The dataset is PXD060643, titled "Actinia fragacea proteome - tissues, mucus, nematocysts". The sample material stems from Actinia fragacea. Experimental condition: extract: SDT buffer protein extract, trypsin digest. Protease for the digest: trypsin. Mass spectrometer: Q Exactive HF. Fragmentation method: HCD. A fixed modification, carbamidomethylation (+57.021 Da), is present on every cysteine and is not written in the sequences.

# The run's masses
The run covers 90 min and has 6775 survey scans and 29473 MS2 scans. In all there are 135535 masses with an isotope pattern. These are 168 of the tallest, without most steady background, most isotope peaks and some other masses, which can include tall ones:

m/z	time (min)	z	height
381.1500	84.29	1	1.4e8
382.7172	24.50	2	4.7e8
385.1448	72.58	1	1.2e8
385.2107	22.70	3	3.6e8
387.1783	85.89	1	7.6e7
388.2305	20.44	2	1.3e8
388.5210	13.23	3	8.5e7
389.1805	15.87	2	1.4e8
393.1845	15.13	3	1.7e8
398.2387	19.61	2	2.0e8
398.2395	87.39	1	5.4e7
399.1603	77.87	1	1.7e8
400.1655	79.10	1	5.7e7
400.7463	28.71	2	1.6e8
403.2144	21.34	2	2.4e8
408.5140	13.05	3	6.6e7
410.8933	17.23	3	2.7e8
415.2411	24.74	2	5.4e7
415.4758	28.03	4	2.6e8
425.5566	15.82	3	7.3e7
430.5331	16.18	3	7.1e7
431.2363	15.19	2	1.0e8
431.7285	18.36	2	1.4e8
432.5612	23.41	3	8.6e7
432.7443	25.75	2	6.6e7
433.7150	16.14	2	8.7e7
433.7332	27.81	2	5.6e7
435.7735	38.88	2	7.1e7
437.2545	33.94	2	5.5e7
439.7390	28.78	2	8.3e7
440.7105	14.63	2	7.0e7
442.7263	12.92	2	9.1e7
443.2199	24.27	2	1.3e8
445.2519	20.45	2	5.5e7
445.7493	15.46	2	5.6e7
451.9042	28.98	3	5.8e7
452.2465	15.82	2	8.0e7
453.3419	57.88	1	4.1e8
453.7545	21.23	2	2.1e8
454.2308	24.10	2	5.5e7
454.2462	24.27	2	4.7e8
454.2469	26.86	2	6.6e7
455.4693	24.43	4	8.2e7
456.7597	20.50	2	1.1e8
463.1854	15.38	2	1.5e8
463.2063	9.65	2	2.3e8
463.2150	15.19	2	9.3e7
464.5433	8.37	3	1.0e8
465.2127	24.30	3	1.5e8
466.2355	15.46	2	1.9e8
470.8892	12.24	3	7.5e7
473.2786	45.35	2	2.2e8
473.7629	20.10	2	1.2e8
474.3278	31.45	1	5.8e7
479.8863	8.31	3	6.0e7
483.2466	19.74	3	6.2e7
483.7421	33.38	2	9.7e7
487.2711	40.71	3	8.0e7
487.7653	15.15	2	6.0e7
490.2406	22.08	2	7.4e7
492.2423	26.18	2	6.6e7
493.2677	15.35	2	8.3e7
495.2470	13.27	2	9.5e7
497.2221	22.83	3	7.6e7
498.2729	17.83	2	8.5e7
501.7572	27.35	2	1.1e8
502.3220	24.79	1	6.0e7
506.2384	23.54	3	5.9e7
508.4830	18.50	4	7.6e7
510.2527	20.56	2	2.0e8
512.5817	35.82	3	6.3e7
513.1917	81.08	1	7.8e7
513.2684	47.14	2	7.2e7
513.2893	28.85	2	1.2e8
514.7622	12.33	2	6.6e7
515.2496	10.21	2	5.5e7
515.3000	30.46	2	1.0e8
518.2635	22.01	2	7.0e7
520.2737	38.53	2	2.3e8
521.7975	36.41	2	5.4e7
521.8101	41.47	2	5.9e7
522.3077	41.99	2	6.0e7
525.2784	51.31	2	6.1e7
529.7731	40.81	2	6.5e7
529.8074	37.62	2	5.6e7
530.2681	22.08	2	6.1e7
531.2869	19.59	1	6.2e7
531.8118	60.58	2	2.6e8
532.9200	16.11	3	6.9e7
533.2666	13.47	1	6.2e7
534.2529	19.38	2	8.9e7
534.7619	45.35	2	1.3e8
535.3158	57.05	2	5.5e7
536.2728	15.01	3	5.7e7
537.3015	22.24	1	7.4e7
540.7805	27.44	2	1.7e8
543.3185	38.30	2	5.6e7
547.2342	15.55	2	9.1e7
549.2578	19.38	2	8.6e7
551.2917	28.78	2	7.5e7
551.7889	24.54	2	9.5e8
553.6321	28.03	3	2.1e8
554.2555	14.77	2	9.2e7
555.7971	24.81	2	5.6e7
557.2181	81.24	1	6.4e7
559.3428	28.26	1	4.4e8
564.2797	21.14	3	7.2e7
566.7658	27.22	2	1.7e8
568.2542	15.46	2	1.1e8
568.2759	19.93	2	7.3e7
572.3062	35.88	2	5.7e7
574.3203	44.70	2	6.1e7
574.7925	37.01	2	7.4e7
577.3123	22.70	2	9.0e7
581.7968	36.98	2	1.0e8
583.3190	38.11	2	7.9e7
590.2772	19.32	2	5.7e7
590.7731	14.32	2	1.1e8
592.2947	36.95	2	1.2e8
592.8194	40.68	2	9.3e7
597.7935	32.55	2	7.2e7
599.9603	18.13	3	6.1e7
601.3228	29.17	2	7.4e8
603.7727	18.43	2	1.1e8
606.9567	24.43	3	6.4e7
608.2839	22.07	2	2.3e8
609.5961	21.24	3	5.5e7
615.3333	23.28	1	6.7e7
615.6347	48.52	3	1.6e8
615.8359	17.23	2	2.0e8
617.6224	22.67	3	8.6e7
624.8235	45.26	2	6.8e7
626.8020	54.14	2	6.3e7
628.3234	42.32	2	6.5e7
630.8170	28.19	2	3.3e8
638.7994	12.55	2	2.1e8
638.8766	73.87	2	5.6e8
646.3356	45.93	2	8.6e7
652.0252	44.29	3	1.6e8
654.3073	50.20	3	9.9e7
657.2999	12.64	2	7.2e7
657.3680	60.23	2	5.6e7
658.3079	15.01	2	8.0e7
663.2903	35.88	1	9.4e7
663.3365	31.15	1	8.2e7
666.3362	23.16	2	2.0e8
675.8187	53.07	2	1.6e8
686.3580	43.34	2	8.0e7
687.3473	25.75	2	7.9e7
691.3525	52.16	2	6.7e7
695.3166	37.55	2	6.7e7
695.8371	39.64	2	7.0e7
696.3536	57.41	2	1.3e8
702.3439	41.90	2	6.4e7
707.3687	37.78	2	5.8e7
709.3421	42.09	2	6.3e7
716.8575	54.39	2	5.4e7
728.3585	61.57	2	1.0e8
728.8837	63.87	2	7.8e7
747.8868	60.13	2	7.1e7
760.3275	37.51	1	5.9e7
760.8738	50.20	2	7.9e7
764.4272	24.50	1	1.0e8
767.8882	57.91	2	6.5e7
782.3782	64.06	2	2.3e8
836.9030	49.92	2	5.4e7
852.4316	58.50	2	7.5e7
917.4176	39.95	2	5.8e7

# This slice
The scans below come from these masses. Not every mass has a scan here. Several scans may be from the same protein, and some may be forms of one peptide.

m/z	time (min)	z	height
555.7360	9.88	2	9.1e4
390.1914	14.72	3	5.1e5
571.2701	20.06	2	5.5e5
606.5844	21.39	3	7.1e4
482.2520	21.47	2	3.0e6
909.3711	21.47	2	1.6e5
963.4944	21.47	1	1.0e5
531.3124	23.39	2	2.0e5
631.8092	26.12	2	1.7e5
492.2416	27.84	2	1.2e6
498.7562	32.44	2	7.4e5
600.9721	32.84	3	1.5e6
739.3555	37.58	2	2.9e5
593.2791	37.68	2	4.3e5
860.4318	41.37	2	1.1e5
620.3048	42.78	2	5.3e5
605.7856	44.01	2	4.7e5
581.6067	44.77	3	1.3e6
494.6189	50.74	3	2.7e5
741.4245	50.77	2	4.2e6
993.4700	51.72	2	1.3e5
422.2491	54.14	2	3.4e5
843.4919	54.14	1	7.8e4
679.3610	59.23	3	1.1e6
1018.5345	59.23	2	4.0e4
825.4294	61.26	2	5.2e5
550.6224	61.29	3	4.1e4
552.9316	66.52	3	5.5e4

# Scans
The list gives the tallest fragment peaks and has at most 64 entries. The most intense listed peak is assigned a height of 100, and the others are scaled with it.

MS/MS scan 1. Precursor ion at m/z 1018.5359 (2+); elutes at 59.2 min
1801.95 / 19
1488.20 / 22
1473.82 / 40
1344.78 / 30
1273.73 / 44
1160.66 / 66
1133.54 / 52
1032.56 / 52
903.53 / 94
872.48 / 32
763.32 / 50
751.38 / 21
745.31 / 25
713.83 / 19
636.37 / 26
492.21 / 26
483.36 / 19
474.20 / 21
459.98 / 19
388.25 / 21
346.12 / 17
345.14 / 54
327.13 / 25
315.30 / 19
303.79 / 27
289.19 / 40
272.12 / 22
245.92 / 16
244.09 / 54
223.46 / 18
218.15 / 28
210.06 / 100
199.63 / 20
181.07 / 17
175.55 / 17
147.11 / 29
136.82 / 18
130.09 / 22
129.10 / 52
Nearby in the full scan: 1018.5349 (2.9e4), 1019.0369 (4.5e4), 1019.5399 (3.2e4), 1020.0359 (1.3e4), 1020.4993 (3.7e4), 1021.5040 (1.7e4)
Suggested sequence: DQTFAEAIKEPGITFVAAK
Probability correct: 0.99
Source protein: Lysosomal aspartic protease-like (LOC116286470, A0A6P8H8V3, Actinia tenebrosa)
Fragment matches: {"y1": 147.11, "y2": 218.15, "y3": 289.19, "y4": 388.25, "y6": 636.37, "y9": 903.53, "y10": 1032.56, "y11": 1160.66, "y12": 1273.73, "y13": 1344.78, "y14": 1473.82, "b2": 244.09, "b3": 345.14, "b4": 492.21, "b7": 763.32, "b10": 1133.54, "b14^2": 751.38, "y1-H2O": 129.10, "y1-NH3": 130.09, "b3-H2O": 327.13, "b4-H2O": 474.20, "b7-H2O": 745.31, "int AEA": 272.12}

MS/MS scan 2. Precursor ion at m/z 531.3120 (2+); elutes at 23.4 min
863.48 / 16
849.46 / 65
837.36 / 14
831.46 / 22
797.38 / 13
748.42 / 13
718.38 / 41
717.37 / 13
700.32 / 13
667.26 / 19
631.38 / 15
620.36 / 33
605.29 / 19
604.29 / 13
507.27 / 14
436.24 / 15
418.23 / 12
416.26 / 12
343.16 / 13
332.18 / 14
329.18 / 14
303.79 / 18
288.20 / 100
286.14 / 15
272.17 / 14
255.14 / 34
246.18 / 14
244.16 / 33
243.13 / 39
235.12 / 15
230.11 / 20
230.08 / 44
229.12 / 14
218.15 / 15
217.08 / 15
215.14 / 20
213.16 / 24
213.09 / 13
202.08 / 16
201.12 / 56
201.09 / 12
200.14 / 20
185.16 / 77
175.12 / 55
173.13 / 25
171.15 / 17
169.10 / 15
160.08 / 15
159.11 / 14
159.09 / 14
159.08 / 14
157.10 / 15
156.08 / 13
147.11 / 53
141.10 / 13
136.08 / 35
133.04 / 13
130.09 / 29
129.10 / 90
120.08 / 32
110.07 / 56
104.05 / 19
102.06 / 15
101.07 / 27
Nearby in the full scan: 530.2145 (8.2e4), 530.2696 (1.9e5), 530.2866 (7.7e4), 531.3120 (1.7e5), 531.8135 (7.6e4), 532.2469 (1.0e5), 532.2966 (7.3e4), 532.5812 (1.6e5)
Suggested sequence: LVTQLASTTK
Probability correct: 0.99
Source protein: Nucleoprotein TPR-like isoform X1 (LOC116308293, A0A6P8J3F4, Actinia tenebrosa)
Fragment matches: {"y1": 147.11, "y4": 436.24, "y5": 507.27, "y6": 620.36, "y7": 748.42, "y8": 849.46, "b2": 213.16, "y1-H2O": 129.10, "y1-NH3": 130.09, "y3-NH3": 332.18, "y4-H2O": 418.23, "y8-H2O": 831.46, "a2": 185.16, "int VTQ": 329.18, "imm(Q)": 101.07}

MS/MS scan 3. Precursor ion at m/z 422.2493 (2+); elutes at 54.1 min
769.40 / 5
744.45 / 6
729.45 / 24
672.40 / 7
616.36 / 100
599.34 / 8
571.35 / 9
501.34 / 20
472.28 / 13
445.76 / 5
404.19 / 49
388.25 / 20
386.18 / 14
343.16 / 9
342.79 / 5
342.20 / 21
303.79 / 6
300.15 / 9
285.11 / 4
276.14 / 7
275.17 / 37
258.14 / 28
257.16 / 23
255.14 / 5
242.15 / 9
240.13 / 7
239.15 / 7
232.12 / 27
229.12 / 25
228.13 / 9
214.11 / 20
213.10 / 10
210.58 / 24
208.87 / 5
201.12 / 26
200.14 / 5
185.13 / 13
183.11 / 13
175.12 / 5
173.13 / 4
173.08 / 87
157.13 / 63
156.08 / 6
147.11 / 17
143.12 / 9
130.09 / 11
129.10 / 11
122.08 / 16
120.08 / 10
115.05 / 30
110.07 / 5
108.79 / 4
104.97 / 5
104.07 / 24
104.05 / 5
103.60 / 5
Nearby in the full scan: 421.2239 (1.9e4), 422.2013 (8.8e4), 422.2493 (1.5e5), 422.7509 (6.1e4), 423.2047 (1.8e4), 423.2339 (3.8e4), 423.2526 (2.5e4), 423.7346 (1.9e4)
Suggested sequence: NIDILQK
Probability correct: 0.99
Source protein: Guanylate-binding protein 2-like (LOC116308679, A0A6P8JF70, Actinia tenebrosa)
Fragment matches: {"y1": 147.11, "y2": 275.17, "y3": 388.25, "y4": 501.34, "y5": 616.36, "y6": 729.45, "b2": 228.13, "b3": 343.16, "y1-H2O": 129.10, "y1-NH3": 130.09, "y2-H2O": 257.16, "y2-NH3": 258.14, "y5-NH3": 599.34, "a2": 200.14, "int IDI": 342.20}

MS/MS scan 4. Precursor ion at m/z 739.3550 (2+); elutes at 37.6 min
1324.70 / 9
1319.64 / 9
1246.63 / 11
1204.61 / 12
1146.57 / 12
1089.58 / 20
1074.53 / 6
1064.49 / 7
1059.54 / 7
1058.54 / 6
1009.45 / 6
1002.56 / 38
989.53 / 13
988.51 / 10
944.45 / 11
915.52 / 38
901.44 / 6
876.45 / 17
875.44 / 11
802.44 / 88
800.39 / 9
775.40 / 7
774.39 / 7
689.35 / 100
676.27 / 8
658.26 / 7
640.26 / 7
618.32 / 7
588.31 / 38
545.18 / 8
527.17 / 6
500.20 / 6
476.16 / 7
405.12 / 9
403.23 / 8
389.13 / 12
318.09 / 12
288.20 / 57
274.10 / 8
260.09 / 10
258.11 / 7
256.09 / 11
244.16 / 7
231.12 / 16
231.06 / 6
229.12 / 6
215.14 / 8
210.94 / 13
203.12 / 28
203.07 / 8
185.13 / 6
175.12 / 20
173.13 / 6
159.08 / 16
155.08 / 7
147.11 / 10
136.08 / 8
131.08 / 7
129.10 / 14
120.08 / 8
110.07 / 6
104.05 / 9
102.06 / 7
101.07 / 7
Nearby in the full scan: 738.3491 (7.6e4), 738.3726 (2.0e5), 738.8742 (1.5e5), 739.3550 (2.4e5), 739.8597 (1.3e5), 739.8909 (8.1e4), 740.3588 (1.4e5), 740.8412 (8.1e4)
Suggested sequence: ASDDSSLITGQDIR
Probability correct: 0.99
Source protein: Dehydrogenase/reductase SDR family member 6 (LOC116290964, A0A6P8HG57, Actinia tenebrosa)
Fragment matches: {"y1": 175.12, "y2": 288.20, "y3": 403.23, "y5": 588.31, "y6": 689.35, "y7": 802.44, "y8": 915.52, "y9": 1002.56, "y10": 1089.58, "y11": 1204.61, "y12": 1319.64, "b2": 159.08, "b3": 274.10, "b4": 389.13, "b5": 476.16, "b7": 676.27, "b3-H2O": 256.09, "b6-H2O": 545.18, "b7-H2O": 658.26, "a2": 131.08, "int SD": 203.07, "int IT": 215.14, "int DI": 229.12, "int DD": 231.06, "int SDD": 318.09, "int SDDS": 405.12, "imm(Q)": 101.07}

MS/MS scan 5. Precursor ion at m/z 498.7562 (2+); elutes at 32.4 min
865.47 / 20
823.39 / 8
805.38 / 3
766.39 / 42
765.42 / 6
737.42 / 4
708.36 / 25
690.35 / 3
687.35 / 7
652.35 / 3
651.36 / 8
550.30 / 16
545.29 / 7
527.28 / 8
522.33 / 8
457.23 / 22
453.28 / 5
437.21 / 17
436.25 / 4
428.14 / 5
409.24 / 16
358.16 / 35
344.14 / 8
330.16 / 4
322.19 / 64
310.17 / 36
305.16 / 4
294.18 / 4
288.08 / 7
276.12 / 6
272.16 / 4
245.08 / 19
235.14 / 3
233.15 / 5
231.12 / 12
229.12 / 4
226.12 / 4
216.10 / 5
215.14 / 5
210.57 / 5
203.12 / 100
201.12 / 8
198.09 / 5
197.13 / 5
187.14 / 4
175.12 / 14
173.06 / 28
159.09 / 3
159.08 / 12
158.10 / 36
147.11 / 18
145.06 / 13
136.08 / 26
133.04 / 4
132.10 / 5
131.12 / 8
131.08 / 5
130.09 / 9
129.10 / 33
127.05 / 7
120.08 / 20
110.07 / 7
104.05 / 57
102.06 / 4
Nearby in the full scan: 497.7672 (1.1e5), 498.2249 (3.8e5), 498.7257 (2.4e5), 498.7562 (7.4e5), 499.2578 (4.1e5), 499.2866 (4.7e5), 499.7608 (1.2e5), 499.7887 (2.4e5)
Suggested sequence: MVDEIVYK
Probability correct: 0.99
Source protein: EGF and laminin G domain-containing protein-like (LOC116295432, A0A6P8HRT5, Actinia tenebrosa)
Fragment matches: {"y1": 147.11, "y2": 310.17, "y3": 409.24, "y4": 522.33, "y6": 766.39, "y7": 865.47, "b2": 231.12, "y1-H2O": 129.10, "y1-NH3": 130.09, "a2": 203.12, "int VDE": 344.14, "int DEI": 358.16, "int VDEI": 457.23, "imm(E)": 102.06, "imm(M)": 104.05, "imm(Y)": 136.08}

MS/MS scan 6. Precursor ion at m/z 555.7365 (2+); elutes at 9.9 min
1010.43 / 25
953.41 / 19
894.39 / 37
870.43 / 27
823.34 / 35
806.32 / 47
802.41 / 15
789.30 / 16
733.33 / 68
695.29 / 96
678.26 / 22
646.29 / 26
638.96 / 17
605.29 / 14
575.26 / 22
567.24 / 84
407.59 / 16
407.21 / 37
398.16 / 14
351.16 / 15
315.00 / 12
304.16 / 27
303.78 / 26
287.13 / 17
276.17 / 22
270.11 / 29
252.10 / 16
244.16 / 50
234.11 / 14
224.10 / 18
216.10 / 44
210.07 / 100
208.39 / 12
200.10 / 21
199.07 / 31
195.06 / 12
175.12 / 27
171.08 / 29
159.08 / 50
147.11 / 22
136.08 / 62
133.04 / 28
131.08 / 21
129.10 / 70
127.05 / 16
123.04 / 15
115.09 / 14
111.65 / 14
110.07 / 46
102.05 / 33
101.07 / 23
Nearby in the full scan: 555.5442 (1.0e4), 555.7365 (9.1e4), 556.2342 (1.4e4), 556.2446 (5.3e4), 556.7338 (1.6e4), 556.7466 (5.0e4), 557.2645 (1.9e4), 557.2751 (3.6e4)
Suggested sequence: ESAQQCMTR
Probability correct: 0.99
Source protein: Protein FAM136A-like (LOC116303364, A0A6P8IR49, Actinia tenebrosa)
Fragment matches: {"y1": 175.12, "y2": 276.17, "y3": 407.21, "y4": 567.24, "y5": 695.29, "y7": 894.39, "y5-NH3": 678.26, "y6-NH3": 806.32, "b2-H2O": 199.07, "b3-H2O": 270.11, "b4-H2O": 398.16, "a1": 102.05, "int SAQ": 287.13, "imm(Q)": 101.07, "imm(C(cam))": 133.04}

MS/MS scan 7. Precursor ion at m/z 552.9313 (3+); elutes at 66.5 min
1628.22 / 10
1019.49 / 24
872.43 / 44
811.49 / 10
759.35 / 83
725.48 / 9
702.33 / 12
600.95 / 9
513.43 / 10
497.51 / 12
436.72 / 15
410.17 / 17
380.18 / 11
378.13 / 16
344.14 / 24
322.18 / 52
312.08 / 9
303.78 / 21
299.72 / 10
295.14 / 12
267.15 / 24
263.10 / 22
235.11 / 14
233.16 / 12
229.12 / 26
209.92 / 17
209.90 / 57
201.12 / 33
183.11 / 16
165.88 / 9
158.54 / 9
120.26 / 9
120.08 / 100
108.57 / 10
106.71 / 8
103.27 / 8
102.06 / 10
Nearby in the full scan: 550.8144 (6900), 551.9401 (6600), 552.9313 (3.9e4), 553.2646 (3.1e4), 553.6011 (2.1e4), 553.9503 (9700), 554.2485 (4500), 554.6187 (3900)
Suggested sequence: LDDFFFIGGAHDFR
Probability correct: 0.99
Source protein: EGF and laminin G domain-containing protein-like (LOC116295432, A0A6P8HRT5, Actinia tenebrosa)
Fragment matches: {"y2": 322.18, "y6": 702.33, "y7": 759.35, "y7^2": 380.18, "y8": 872.43, "y8^2": 436.72, "y9": 1019.49, "b2": 229.12, "b3": 344.14, "a2": 201.12, "int DF-CO": 235.11, "int DF": 263.10, "int FF-CO": 267.15, "int FF": 295.14, "int DDF": 378.13, "int DFF": 410.17, "imm(F)": 120.08}

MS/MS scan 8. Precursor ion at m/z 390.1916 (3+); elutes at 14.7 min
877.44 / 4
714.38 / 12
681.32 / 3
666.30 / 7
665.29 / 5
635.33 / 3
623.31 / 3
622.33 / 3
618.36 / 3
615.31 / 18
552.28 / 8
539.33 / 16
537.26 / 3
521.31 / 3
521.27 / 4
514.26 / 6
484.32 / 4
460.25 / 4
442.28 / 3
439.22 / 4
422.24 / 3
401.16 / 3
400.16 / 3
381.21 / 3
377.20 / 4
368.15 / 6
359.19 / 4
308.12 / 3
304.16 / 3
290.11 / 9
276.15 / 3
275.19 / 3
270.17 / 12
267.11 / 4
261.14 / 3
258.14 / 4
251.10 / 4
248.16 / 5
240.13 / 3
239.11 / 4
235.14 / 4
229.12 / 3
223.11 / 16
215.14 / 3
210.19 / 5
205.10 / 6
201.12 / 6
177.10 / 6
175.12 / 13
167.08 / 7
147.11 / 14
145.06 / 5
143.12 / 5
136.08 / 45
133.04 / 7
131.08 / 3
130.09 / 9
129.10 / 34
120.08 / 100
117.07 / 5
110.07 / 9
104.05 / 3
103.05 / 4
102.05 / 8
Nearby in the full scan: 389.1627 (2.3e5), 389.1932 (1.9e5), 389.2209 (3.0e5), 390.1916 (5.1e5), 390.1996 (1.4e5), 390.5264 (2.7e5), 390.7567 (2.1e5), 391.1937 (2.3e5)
Suggested sequence: FGSYVTHETK
Probability correct: 0.99
Source protein: Dynein light chain (LOC116287878, A0A6P8H226, Actinia tenebrosa)
Fragment matches: {"y1": 147.11, "y2": 248.16, "y3": 377.20, "y4": 514.26, "y5": 615.31, "y6": 714.38, "y7": 877.44, "y7^2": 439.22, "b2": 205.10, "y1-H2O": 129.10, "y1-NH3": 130.09, "y3-H2O": 359.19, "a2": 177.10, "int GS-CO": 117.07, "int GS": 145.06, "int VT": 201.12, "int SY-CO": 223.11, "int TH": 239.11, "int SY": 251.10, "int HE": 267.11, "int GSY-H2O": 290.11, "int GSY": 308.12, "int THE": 368.15, "imm(E)": 102.05, "imm(H)": 110.07, "imm(F)": 120.08, "imm(Y)": 136.08}

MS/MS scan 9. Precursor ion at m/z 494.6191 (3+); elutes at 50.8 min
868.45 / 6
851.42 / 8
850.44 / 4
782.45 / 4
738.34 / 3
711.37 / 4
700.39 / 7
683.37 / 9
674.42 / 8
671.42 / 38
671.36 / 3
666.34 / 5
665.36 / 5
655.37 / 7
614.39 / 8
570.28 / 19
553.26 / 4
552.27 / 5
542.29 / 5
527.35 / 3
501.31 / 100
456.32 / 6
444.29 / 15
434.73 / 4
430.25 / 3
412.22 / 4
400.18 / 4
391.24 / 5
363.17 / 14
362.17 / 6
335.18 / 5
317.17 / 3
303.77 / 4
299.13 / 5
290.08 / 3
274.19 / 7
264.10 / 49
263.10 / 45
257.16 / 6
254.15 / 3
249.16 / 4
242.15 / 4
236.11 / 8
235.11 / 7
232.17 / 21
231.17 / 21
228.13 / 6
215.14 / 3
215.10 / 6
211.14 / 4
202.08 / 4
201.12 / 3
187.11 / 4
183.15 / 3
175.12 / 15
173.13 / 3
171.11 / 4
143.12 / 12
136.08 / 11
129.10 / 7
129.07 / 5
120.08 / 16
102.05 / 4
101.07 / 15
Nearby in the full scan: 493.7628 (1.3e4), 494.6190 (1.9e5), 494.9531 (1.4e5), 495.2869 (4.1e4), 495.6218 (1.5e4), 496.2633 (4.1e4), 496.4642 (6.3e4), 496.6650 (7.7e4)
Suggested sequence: LPSNTGLQGIGGIVR
Probability correct: 0.99
Source protein: Neurotrypsin-like (LOC116287824, A0A6P8H497, Actinia tenebrosa)
Fragment matches: {"y1": 175.12, "y2": 274.19, "y4": 444.29, "y5": 501.31, "y6": 614.39, "y7": 671.42, "b2": 211.14, "b4": 412.22, "b6": 570.28, "b7": 683.37, "b9": 868.45, "y2-NH3": 257.16, "y8-NH3": 782.45, "b6-H2O": 552.27, "b6-NH3": 553.26, "b7-H2O": 665.36, "b7-NH3": 666.34, "b9-H2O": 850.44, "b9-NH3": 851.42, "a2": 183.15, "a6": 542.29, "a7": 655.37, "int GL-CO": 143.12, "int GL": 171.11, "int SN": 202.08, "int GIG": 228.13, "int LQ": 242.15, "int PSN": 299.13, "int PSNT": 400.18, "imm(Q)": 101.07}

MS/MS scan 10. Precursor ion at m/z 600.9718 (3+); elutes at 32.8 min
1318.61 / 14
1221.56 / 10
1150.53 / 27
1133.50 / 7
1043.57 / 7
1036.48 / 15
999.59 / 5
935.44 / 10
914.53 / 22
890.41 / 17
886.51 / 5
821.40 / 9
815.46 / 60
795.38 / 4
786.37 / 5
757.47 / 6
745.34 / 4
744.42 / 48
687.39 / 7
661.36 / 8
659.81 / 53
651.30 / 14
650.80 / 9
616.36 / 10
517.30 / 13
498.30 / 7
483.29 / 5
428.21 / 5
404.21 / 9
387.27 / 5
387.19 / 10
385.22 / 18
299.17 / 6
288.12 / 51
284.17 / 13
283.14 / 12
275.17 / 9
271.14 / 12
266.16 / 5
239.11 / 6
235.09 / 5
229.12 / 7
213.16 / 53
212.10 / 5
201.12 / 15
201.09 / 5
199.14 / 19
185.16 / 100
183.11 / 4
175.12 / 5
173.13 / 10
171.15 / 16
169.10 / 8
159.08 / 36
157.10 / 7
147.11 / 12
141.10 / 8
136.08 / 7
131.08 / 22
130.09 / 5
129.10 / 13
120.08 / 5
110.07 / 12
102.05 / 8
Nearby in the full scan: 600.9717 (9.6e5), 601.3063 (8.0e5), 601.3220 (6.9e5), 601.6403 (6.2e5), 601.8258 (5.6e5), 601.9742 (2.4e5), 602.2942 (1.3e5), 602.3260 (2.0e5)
Suggested sequence: LVVGNPANTNCYITHK
Probability correct: 0.99
Source protein: Malate dehydrogenase (LOC116288374, A0A6P8HEL0, Actinia tenebrosa)
Fragment matches: {"y1": 147.11, "y2": 284.17, "y3": 385.22, "y4": 498.30, "y5": 661.36, "y6": 821.40, "y7": 935.44, "y8": 1036.48, "y9": 1150.53, "y10": 1221.56, "y11": 1318.61, "y11^2": 659.81, "y13^2": 745.34, "b2": 213.16, "b5": 483.29, "y1-H2O": 129.10, "y1-NH3": 130.09, "y2-H2O": 266.16, "y9-NH3": 1133.50, "y11-H2O^2": 650.80, "y11-NH3^2": 651.30, "y14-NH3^2": 786.37, "a2": 185.16, "int PA-CO": 141.10, "int VG": 157.10, "int PA": 169.10, "int VV-CO": 171.15, "int VV": 199.14, "int NP": 212.10, "int TH": 239.11, "int VGN": 271.14, "int NPA": 283.14, "imm(H)": 110.07, "imm(Y)": 136.08}

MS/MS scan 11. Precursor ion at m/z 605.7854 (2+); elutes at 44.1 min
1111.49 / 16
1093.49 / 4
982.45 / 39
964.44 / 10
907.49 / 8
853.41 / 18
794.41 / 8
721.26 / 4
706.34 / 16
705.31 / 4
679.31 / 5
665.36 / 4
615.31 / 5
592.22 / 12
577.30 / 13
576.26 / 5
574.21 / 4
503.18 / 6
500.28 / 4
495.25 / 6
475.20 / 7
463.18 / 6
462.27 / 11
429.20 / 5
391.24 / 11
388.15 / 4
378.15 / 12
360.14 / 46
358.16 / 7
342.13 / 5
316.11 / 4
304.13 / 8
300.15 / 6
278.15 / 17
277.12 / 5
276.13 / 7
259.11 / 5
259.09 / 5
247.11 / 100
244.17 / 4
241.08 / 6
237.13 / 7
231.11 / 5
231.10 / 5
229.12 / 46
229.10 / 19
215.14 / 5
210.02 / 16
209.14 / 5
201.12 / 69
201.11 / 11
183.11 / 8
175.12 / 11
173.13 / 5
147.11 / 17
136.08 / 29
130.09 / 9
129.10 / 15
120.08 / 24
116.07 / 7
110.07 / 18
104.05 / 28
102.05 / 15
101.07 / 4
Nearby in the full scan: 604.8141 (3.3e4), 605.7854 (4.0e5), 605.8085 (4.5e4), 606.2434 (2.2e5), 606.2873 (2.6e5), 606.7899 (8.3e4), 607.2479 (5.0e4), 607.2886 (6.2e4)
Suggested sequence: VEEFEDAIMK
Probability correct: 0.99
Source protein: Ribonuclease Oy-like (LOC116305257, A0A6P8IYF9, Actinia tenebrosa)
Fragment matches: {"y1": 147.11, "y2": 278.15, "y3": 391.24, "y4": 462.27, "y5": 577.30, "y6": 706.34, "y7": 853.41, "y8": 982.45, "y9": 1111.49, "b2": 229.12, "b3": 358.16, "y1-H2O": 129.10, "y1-NH3": 130.09, "y8-H2O": 964.44, "y9-H2O": 1093.49, "a2": 201.12, "int EE-CO": 231.10, "int EE-H2O": 241.08, "int EE": 259.09, "int EF-H2O": 259.11, "int EF": 277.12, "int DAI": 300.15, "int EDA": 316.11, "int EDAI": 429.20, "int FEDA": 463.18, "imm(E)": 102.05, "imm(M)": 104.05, "imm(F)": 120.08}

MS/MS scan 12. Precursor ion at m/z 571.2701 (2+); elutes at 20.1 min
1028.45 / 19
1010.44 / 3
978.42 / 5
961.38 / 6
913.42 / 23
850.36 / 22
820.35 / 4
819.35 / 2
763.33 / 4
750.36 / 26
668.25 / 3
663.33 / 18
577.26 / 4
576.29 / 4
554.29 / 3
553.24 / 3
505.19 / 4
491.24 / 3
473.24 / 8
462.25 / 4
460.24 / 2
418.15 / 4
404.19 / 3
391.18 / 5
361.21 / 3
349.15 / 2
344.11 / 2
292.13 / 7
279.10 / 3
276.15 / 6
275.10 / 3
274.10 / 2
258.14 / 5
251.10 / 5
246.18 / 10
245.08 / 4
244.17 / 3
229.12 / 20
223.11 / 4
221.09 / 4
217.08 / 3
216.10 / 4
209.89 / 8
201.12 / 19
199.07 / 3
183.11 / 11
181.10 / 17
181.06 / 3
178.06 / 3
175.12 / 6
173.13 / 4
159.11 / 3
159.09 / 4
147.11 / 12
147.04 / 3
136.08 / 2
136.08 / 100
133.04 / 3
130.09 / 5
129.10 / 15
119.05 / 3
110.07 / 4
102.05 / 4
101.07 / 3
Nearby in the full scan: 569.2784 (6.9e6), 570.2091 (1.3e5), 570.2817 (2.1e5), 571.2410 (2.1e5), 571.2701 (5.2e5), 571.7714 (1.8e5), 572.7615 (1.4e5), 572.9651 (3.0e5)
Suggested sequence: LDYSSNTDVK
Probability correct: 0.99
Source protein: Uncharacterized protein LOC116289304 (LOC116289304, A0A6P8H6N1, Actinia tenebrosa)
Fragment matches: {"y1": 147.11, "y2": 246.18, "y3": 361.21, "y4": 462.25, "y5": 576.29, "y6": 663.33, "y7": 750.36, "y8": 913.42, "y9": 1028.45, "b2": 229.12, "y1-H2O": 129.10, "y1-NH3": 130.09, "y9-H2O": 1010.44, "b7-H2O": 763.33, "a2": 201.12, "int TD-H2O": 199.07, "int NT": 216.10, "int TD": 217.08, "int YS-CO": 223.11, "int YS": 251.10, "int DY": 279.10, "int SNTD": 418.15, "imm(Y)": 136.08}

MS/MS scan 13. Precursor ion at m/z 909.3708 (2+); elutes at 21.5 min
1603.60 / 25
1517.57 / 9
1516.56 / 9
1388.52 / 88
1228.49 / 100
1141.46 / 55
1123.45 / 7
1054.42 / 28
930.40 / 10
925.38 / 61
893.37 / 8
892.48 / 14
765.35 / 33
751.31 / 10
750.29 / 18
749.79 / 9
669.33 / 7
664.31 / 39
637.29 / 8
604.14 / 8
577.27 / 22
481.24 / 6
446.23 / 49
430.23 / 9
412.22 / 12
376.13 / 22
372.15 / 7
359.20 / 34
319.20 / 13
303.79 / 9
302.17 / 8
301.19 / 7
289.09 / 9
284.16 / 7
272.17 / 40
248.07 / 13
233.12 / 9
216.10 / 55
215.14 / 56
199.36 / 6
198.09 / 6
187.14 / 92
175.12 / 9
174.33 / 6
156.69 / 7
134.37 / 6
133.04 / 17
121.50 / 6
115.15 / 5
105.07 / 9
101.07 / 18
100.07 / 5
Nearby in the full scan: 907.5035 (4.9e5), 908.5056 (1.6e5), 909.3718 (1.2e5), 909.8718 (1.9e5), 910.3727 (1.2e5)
Suggested sequence: TLSQCSSECTSMSSPR
Probability correct: 0.99
Source protein: Uncharacterized protein LOC116289304 (LOC116289304, A0A6P8H6N1, Actinia tenebrosa)
Fragment matches: {"y1": 175.12, "y2": 272.17, "y3": 359.20, "y4": 446.23, "y5": 577.27, "y6": 664.31, "y7": 765.35, "y8": 925.38, "y9": 1054.42, "y10": 1141.46, "y11": 1228.49, "y12": 1388.52, "y13": 1516.56, "y14": 1603.60, "b2": 215.14, "b3": 302.17, "b4": 430.23, "b8": 893.37, "y10-H2O": 1123.45, "y13-H2O^2": 749.79, "y13-NH3^2": 750.29, "b3-H2O": 284.16, "b4-H2O": 412.22, "a2": 187.14, "int SQ-H2O": 198.09, "int SQ": 216.10, "int CS": 248.07, "int QC": 289.09, "int SQC": 376.13, "imm(Q)": 101.07, "imm(C(cam))": 133.04, "y13+i": 1517.57}

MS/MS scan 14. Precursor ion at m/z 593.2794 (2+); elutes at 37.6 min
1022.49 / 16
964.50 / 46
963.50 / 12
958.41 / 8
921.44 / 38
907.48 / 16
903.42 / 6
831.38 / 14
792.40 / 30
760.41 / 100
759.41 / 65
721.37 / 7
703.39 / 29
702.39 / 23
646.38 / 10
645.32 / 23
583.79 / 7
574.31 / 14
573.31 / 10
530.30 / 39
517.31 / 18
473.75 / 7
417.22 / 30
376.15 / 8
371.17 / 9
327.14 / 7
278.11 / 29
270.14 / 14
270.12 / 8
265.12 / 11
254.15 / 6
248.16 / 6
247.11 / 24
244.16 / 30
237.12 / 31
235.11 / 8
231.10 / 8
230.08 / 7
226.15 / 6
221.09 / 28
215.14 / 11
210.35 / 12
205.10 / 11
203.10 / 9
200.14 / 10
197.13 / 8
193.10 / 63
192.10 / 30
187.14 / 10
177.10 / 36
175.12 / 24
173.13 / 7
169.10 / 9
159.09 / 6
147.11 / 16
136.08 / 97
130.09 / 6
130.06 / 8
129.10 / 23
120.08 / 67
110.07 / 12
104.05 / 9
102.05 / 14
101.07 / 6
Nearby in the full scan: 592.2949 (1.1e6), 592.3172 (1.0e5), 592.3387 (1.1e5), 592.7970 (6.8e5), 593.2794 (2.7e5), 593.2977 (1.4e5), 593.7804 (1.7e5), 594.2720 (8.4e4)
Suggested sequence: YTEFDLGANR
Probability correct: 0.99
Source protein: Lysosomal aspartic protease-like (LOC116286470, A0A6P8H8V3, Actinia tenebrosa)
Fragment matches: {"y1": 175.12, "y4": 417.22, "y5": 530.30, "y7": 792.40, "y8": 921.44, "y9": 1022.49, "b2": 265.12, "y8-H2O": 903.42, "b2-H2O": 247.11, "b3-H2O": 376.15, "a2": 237.12, "imm(E)": 102.05, "imm(F)": 120.08, "imm(Y)": 136.08}

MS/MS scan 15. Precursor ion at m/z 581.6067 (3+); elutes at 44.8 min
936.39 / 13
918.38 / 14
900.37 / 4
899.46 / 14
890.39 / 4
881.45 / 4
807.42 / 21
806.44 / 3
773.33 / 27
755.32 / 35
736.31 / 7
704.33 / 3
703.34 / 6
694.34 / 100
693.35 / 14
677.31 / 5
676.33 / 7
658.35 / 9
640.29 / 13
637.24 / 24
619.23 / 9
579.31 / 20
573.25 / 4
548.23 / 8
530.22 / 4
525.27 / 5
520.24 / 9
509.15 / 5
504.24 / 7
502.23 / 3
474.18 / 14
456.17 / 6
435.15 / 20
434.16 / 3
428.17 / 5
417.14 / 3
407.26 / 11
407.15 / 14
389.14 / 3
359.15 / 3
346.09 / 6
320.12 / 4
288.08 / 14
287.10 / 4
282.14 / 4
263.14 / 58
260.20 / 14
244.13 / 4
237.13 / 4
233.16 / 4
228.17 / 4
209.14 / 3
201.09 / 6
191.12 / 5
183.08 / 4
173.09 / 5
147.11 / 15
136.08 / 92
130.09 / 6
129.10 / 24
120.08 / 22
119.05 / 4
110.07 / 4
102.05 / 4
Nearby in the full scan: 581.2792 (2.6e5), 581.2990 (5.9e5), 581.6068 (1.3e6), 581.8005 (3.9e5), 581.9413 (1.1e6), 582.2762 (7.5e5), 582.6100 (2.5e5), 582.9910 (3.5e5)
Suggested sequence: EAVKDDDYLN(deam)GDFIK
Probability correct: 0.99
Source protein: Malate dehydrogenase (LOC116288374, A0A6P8HEL0, Actinia tenebrosa)
Fragment matches: {"y1": 147.11, "y2": 260.20, "y3": 407.26, "y5": 579.31, "y6": 694.34, "y7": 807.42, "b2": 201.09, "b7": 773.33, "b8": 936.39, "y1-H2O": 129.10, "y1-NH3": 130.09, "y6-H2O": 676.33, "y6-NH3": 677.31, "b2-H2O": 183.08, "b3-H2O": 282.14, "b5-H2O": 525.27, "b5-H2O^2": 263.14, "b6-H2O": 640.29, "b7-H2O": 755.32, "b8-H2O": 918.38, "a1": 102.05, "a2": 173.09, "int VK": 228.17, "int KD": 244.13, "int N(deam)GD": 288.08, "int GDF": 320.12, "int DDD": 346.09, "int KDD": 359.15, "int N(deam)GDF": 435.15, "int KDDD": 474.18, "int DDDY": 509.15, "imm(F)": 120.08, "imm(Y)": 136.08}

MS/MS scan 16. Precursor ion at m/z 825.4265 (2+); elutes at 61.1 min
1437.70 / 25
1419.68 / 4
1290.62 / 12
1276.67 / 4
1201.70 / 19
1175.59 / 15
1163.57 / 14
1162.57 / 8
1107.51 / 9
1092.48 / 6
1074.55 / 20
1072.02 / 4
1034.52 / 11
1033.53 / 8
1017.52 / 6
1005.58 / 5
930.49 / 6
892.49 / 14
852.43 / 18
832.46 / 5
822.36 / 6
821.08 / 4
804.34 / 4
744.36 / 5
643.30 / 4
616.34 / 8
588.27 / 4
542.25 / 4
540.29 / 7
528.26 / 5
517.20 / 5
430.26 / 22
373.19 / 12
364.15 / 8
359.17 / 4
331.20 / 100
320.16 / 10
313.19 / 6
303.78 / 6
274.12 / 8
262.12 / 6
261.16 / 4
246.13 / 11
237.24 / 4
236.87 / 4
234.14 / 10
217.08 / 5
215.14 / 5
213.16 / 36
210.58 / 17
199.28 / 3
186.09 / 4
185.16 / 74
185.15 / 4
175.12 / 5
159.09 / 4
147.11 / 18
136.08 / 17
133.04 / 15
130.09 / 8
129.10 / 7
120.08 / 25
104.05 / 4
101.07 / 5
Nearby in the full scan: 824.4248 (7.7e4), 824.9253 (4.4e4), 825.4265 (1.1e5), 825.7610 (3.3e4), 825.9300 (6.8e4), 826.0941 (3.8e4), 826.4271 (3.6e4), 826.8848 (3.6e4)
Suggested sequence: VIFDTGSSNLWVPSK
Probability correct: 0.99
Source protein: Lysosomal aspartic protease-like (LOC116286470, A0A6P8H8V3, Actinia tenebrosa)
Fragment matches: {"y1": 147.11, "y2": 234.14, "y3": 331.20, "y4": 430.26, "y5": 616.34, "y8": 930.49, "y9": 1017.52, "y10": 1074.55, "y11": 1175.59, "y12": 1290.62, "y13": 1437.70, "b2": 213.16, "b10": 1034.52, "y1-H2O": 129.10, "y1-NH3": 130.09, "y3-H2O": 313.19, "y13-H2O": 1419.68, "a2": 185.16, "int DT": 217.08, "int IF": 261.16, "int FDT": 364.15, "imm(F)": 120.08, "imm(W)": 159.09}

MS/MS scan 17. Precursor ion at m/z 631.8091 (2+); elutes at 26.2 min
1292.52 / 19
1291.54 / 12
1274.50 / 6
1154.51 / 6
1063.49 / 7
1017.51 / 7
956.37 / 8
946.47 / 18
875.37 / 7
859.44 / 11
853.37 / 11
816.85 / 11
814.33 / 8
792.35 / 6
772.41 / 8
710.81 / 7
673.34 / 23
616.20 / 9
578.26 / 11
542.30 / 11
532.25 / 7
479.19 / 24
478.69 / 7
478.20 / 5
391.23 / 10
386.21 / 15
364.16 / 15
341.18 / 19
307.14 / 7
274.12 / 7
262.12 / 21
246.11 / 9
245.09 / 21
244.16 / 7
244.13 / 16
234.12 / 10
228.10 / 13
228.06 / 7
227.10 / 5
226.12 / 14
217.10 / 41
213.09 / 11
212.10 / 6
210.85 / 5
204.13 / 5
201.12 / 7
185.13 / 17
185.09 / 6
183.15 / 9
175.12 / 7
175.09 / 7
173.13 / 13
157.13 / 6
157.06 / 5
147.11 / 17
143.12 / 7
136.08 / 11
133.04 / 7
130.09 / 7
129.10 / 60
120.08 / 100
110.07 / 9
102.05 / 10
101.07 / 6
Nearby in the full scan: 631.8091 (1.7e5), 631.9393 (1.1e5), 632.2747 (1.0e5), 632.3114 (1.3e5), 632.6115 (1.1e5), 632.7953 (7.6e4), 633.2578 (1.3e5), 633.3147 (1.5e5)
Suggested sequence: SSAASSVMGVPNR
Probability correct: 0.99
Source protein: Dehydrogenase/reductase SDR family member 6 (LOC116290964, A0A6P8HG57, Actinia tenebrosa)
Fragment matches: {"y1": 175.12, "y3": 386.21, "y5": 542.30, "y6": 673.34, "y7": 772.41, "y8": 859.44, "y9": 946.47, "y10": 1017.51, "b3": 246.11, "b2-H2O": 157.06, "b3-H2O": 228.10}

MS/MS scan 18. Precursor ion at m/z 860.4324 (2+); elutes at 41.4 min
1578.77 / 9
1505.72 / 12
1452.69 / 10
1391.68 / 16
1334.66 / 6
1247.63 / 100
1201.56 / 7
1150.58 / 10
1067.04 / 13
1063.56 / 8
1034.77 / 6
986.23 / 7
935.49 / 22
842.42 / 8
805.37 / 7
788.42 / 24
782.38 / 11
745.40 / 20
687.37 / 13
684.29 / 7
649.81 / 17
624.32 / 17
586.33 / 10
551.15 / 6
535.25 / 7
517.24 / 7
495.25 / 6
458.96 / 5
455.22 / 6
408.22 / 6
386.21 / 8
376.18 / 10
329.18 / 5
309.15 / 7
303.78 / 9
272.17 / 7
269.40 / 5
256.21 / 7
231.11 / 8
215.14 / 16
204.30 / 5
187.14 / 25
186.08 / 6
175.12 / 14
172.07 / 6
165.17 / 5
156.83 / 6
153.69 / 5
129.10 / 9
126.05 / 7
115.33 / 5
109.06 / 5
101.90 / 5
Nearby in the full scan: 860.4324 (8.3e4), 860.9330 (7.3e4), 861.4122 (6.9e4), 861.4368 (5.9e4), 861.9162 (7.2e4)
Suggested sequence: TLNGSPSQFTTSINPR
Probability correct: 0.99
Source protein: EGF and laminin G domain-containing protein-like (LOC116295432, A0A6P8HRT5, Actinia tenebrosa)
Fragment matches: {"y1": 175.12, "y2": 272.17, "y3": 386.21, "y5": 586.33, "y6": 687.37, "y7": 788.42, "y8": 935.49, "y9": 1063.56, "y10": 1150.58, "y11": 1247.63, "y11^2": 624.32, "y13": 1391.68, "y14": 1505.72, "b2": 215.14, "b3": 329.18, "b13": 1334.66, "b5-H2O": 455.22, "a2": 187.14, "int NG": 172.07}

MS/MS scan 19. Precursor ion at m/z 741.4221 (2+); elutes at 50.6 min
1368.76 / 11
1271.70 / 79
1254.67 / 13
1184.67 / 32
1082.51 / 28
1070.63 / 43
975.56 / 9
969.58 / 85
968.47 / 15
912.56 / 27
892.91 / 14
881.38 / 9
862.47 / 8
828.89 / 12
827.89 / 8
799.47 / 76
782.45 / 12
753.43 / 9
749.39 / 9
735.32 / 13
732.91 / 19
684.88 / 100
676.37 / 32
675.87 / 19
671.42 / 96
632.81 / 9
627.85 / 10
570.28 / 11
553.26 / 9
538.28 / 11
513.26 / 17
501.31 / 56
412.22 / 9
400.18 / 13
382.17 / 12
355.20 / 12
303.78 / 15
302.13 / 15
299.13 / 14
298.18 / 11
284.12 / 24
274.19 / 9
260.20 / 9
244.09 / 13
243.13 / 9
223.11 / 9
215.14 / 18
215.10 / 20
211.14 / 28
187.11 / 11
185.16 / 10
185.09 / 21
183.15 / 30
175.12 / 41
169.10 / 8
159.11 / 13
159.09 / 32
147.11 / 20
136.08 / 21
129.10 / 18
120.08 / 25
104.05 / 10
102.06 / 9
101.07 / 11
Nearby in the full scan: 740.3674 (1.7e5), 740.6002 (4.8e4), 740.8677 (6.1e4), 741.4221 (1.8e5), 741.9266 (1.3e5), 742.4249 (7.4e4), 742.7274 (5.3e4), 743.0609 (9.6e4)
Same neutral mass as scan 9, at another charge and at about the same time. Shared peaks include that scan's b2, b4, b6, y1, y2, y5 and y7.
Suggested sequence: LPSNTGLQGIGGIVR
Probability correct: 0.99
Source protein: Neurotrypsin-like (LOC116287824, A0A6P8H497, Actinia tenebrosa)
Fragment matches: {"y1": 175.12, "y2": 274.19, "y5": 501.31, "y7": 671.42, "y8": 799.47, "y9": 912.56, "y10": 969.58, "y11": 1070.63, "y12": 1184.67, "y13": 1271.70, "y14": 1368.76, "y14^2": 684.88, "b2": 211.14, "b3": 298.18, "b4": 412.22, "b5": 513.26, "b6": 570.28, "y8-NH3": 782.45, "y13-NH3": 1254.67, "y13-NH3^2": 627.85, "y14-H2O^2": 675.87, "y14-NH3^2": 676.37, "b6-NH3": 553.26, "a2": 183.15, "precursor-NH3^2": 732.91, "int PS": 185.09, "int PSN": 299.13, "int PSNT": 400.18, "imm(Q)": 101.07}

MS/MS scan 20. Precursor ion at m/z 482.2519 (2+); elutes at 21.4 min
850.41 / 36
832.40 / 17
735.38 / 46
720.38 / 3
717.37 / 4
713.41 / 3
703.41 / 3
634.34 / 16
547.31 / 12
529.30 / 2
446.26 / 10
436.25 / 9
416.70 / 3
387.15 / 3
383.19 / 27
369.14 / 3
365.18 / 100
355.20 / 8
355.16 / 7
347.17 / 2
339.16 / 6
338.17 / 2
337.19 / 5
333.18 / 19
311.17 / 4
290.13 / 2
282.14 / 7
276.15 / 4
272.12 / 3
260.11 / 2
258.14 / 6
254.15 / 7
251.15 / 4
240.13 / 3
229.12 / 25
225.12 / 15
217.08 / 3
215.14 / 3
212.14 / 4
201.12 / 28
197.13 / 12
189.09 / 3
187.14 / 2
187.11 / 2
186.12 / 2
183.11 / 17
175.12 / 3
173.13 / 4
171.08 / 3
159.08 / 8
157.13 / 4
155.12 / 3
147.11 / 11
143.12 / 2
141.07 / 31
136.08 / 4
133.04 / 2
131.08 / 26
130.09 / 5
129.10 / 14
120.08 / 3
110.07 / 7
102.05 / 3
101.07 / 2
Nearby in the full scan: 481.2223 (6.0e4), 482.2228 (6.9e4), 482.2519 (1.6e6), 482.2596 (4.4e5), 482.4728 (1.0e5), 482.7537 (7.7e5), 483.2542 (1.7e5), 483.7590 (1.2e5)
Suggested sequence: LDTSTLGEK
Probability correct: 0.99
Source protein: EGF and laminin G domain-containing protein-like (LOC116295432, A0A6P8HRT5, Actinia tenebrosa)
Fragment matches: {"y1": 147.11, "y2": 276.15, "y3": 333.18, "y4": 446.26, "y5": 547.31, "y6": 634.34, "y7": 735.38, "y8": 850.41, "b2": 229.12, "y1-H2O": 129.10, "y1-NH3": 130.09, "y2-H2O": 258.14, "y5-H2O": 529.30, "y7-H2O": 717.37, "y8-H2O": 832.40, "y8-H2O^2": 416.70, "a2": 201.12, "int TST-H2O": 272.12, "int TST": 290.13, "imm(E)": 102.05}

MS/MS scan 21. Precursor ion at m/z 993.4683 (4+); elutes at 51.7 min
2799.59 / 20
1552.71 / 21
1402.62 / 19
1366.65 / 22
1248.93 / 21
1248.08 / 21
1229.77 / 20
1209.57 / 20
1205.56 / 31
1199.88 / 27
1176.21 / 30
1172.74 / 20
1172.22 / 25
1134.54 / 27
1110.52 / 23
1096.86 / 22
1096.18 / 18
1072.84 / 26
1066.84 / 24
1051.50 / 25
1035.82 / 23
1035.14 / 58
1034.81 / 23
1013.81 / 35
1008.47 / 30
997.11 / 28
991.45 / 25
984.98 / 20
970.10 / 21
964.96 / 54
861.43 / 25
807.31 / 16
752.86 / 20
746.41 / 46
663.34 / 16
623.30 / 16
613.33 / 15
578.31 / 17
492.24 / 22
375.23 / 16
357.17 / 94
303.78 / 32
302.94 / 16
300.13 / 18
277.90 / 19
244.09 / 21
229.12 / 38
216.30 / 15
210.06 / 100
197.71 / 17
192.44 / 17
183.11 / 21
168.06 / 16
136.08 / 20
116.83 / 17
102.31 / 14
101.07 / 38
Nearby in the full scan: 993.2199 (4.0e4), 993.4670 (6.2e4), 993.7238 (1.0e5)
Suggested sequence: IDQVNNAIIWGN(deam)HSSTQYPDVNHGTVTM(ox)NGSEVSIR
Probability correct: 0.60
Not ruled out: IDQVNN(deam)AIIWGNHSSTQYPDVNHGTVTM(ox)NGSEVSIR [0.10]; IDQVN(deam)NAIIWGNHSSTQYPDVNHGTVTM(ox)NGSEVSIR [0.10]
Source protein: Malate dehydrogenase (LOC116288374, A0A6P8HEL0, Actinia tenebrosa)
Fragment matches (first sequence): {"y3": 375.23, "y8": 861.43, "y9": 1008.47, "y13": 1366.65, "y18^2": 964.96, "y20^2": 1110.52, "y23^2": 1248.08, "y26^2": 1402.62, "y28^3": 1035.14, "y29^3": 1072.84, "y31^3": 1134.54, "y33^3": 1205.56, "b2": 229.12, "b3": 357.17, "y9-NH3": 991.45, "int NNA": 300.13, "imm(Q)": 101.07, "imm(Y)": 136.08}

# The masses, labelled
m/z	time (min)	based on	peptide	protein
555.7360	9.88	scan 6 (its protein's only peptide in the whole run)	ESAQQCMTR	Protein FAM136A-like (A0A6P8IR49) (rests on one peptide)
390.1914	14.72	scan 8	FGSYVTHETK	Dynein light chain (A0A6P8H226)
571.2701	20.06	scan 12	LDYSSNTDVK	Uncharacterized protein LOC116289304 (A0A6P8H6N1)
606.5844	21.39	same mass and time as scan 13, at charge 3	TLSQCSSECTSMSSPR	Uncharacterized protein LOC116289304 (A0A6P8H6N1)
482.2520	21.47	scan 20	LDTSTLGEK	EGF and laminin G domain-containing protein-like (A0A6P8HRT5)
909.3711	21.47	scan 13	TLSQCSSECTSMSSPR	Uncharacterized protein LOC116289304 (A0A6P8H6N1)
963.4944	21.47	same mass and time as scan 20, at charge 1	LDTSTLGEK	EGF and laminin G domain-containing protein-like (A0A6P8HRT5)
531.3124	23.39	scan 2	LVTQLASTTK	Nucleoprotein TPR-like isoform X1 (A0A6P8J3F4)
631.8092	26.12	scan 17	SSAASSVMGVPNR	Dehydrogenase/reductase SDR family member 6 (A0A6P8HG57)
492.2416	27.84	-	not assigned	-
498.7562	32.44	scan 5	MVDEIVYK	EGF and laminin G domain-containing protein-like (A0A6P8HRT5)
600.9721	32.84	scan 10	LVVGNPANTNCYITHK	Malate dehydrogenase (A0A6P8HEL0)
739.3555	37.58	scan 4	ASDDSSLITGQDIR	Dehydrogenase/reductase SDR family member 6 (A0A6P8HG57)
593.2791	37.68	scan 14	YTEFDLGANR	Lysosomal aspartic protease-like (A0A6P8H8V3)
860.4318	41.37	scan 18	TLNGSPSQFTTSINPR	EGF and laminin G domain-containing protein-like (A0A6P8HRT5)
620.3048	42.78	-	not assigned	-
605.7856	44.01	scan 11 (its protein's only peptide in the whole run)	VEEFEDAIMK	Ribonuclease Oy-like (A0A6P8IYF9) (rests on one peptide)
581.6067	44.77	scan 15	EAVKDDDYLN(deam)GDFIK	Malate dehydrogenase (A0A6P8HEL0)
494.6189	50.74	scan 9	LPSNTGLQGIGGIVR	Neurotrypsin-like (A0A6P8H497)
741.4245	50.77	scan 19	LPSNTGLQGIGGIVR	Neurotrypsin-like (A0A6P8H497)
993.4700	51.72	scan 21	IDQVNNAIIWGN(deam)HSSTQYPDVNHGTVTM(ox)NGSEVSIR (site uncertain)	Malate dehydrogenase (A0A6P8HEL0)
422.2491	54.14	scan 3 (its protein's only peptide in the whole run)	NIDILQK	Guanylate-binding protein 2-like (A0A6P8JF70) (rests on one peptide)
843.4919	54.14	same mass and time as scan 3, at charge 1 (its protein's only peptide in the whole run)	NIDILQK	Guanylate-binding protein 2-like (A0A6P8JF70) (rests on one peptide)
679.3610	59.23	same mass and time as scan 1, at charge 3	DQTFAEAIKEPGITFVAAK	Lysosomal aspartic protease-like (A0A6P8H8V3)
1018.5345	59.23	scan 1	DQTFAEAIKEPGITFVAAK	Lysosomal aspartic protease-like (A0A6P8H8V3)
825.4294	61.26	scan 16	VIFDTGSSNLWVPSK	Lysosomal aspartic protease-like (A0A6P8H8V3)
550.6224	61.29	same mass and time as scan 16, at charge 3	VIFDTGSSNLWVPSK	Lysosomal aspartic protease-like (A0A6P8H8V3)
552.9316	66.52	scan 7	LDDFFFIGGAHDFR	EGF and laminin G domain-containing protein-like (A0A6P8HRT5)

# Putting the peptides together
- Scans 1, 14 and 16: 3 peptides of Lysosomal aspartic protease-like (LOC116286470, A0A6P8H8V3, Actinia tenebrosa). These scans cover residues 86-100, 157-175 and 374-383 of its 390 residues.
- Scans 4 and 17: 2 peptides of Dehydrogenase/reductase SDR family member 6 (LOC116290964, A0A6P8HG57, Actinia tenebrosa). These scans cover residues 139-151 and 232-245 of its 254 residues.
- Scans 5, 7, 18 and 20: 4 peptides of EGF and laminin G domain-containing protein-like (LOC116295432, A0A6P8HRT5, Actinia tenebrosa). These scans cover residues 131-139, 152-165, 220-235 and 955-962 of its 1158 residues.
- Scans 10, 15 and 21: 3 peptides of Malate dehydrogenase (LOC116288374, A0A6P8HEL0, Actinia tenebrosa). These scans cover residues 127-142 and 175-225 of its 333 residues.
- Scans 12 and 13: 2 peptides of Uncharacterized protein LOC116289304 (LOC116289304, A0A6P8H6N1, Actinia tenebrosa). These scans cover residues 204-213 and 218-233 of its 305 residues.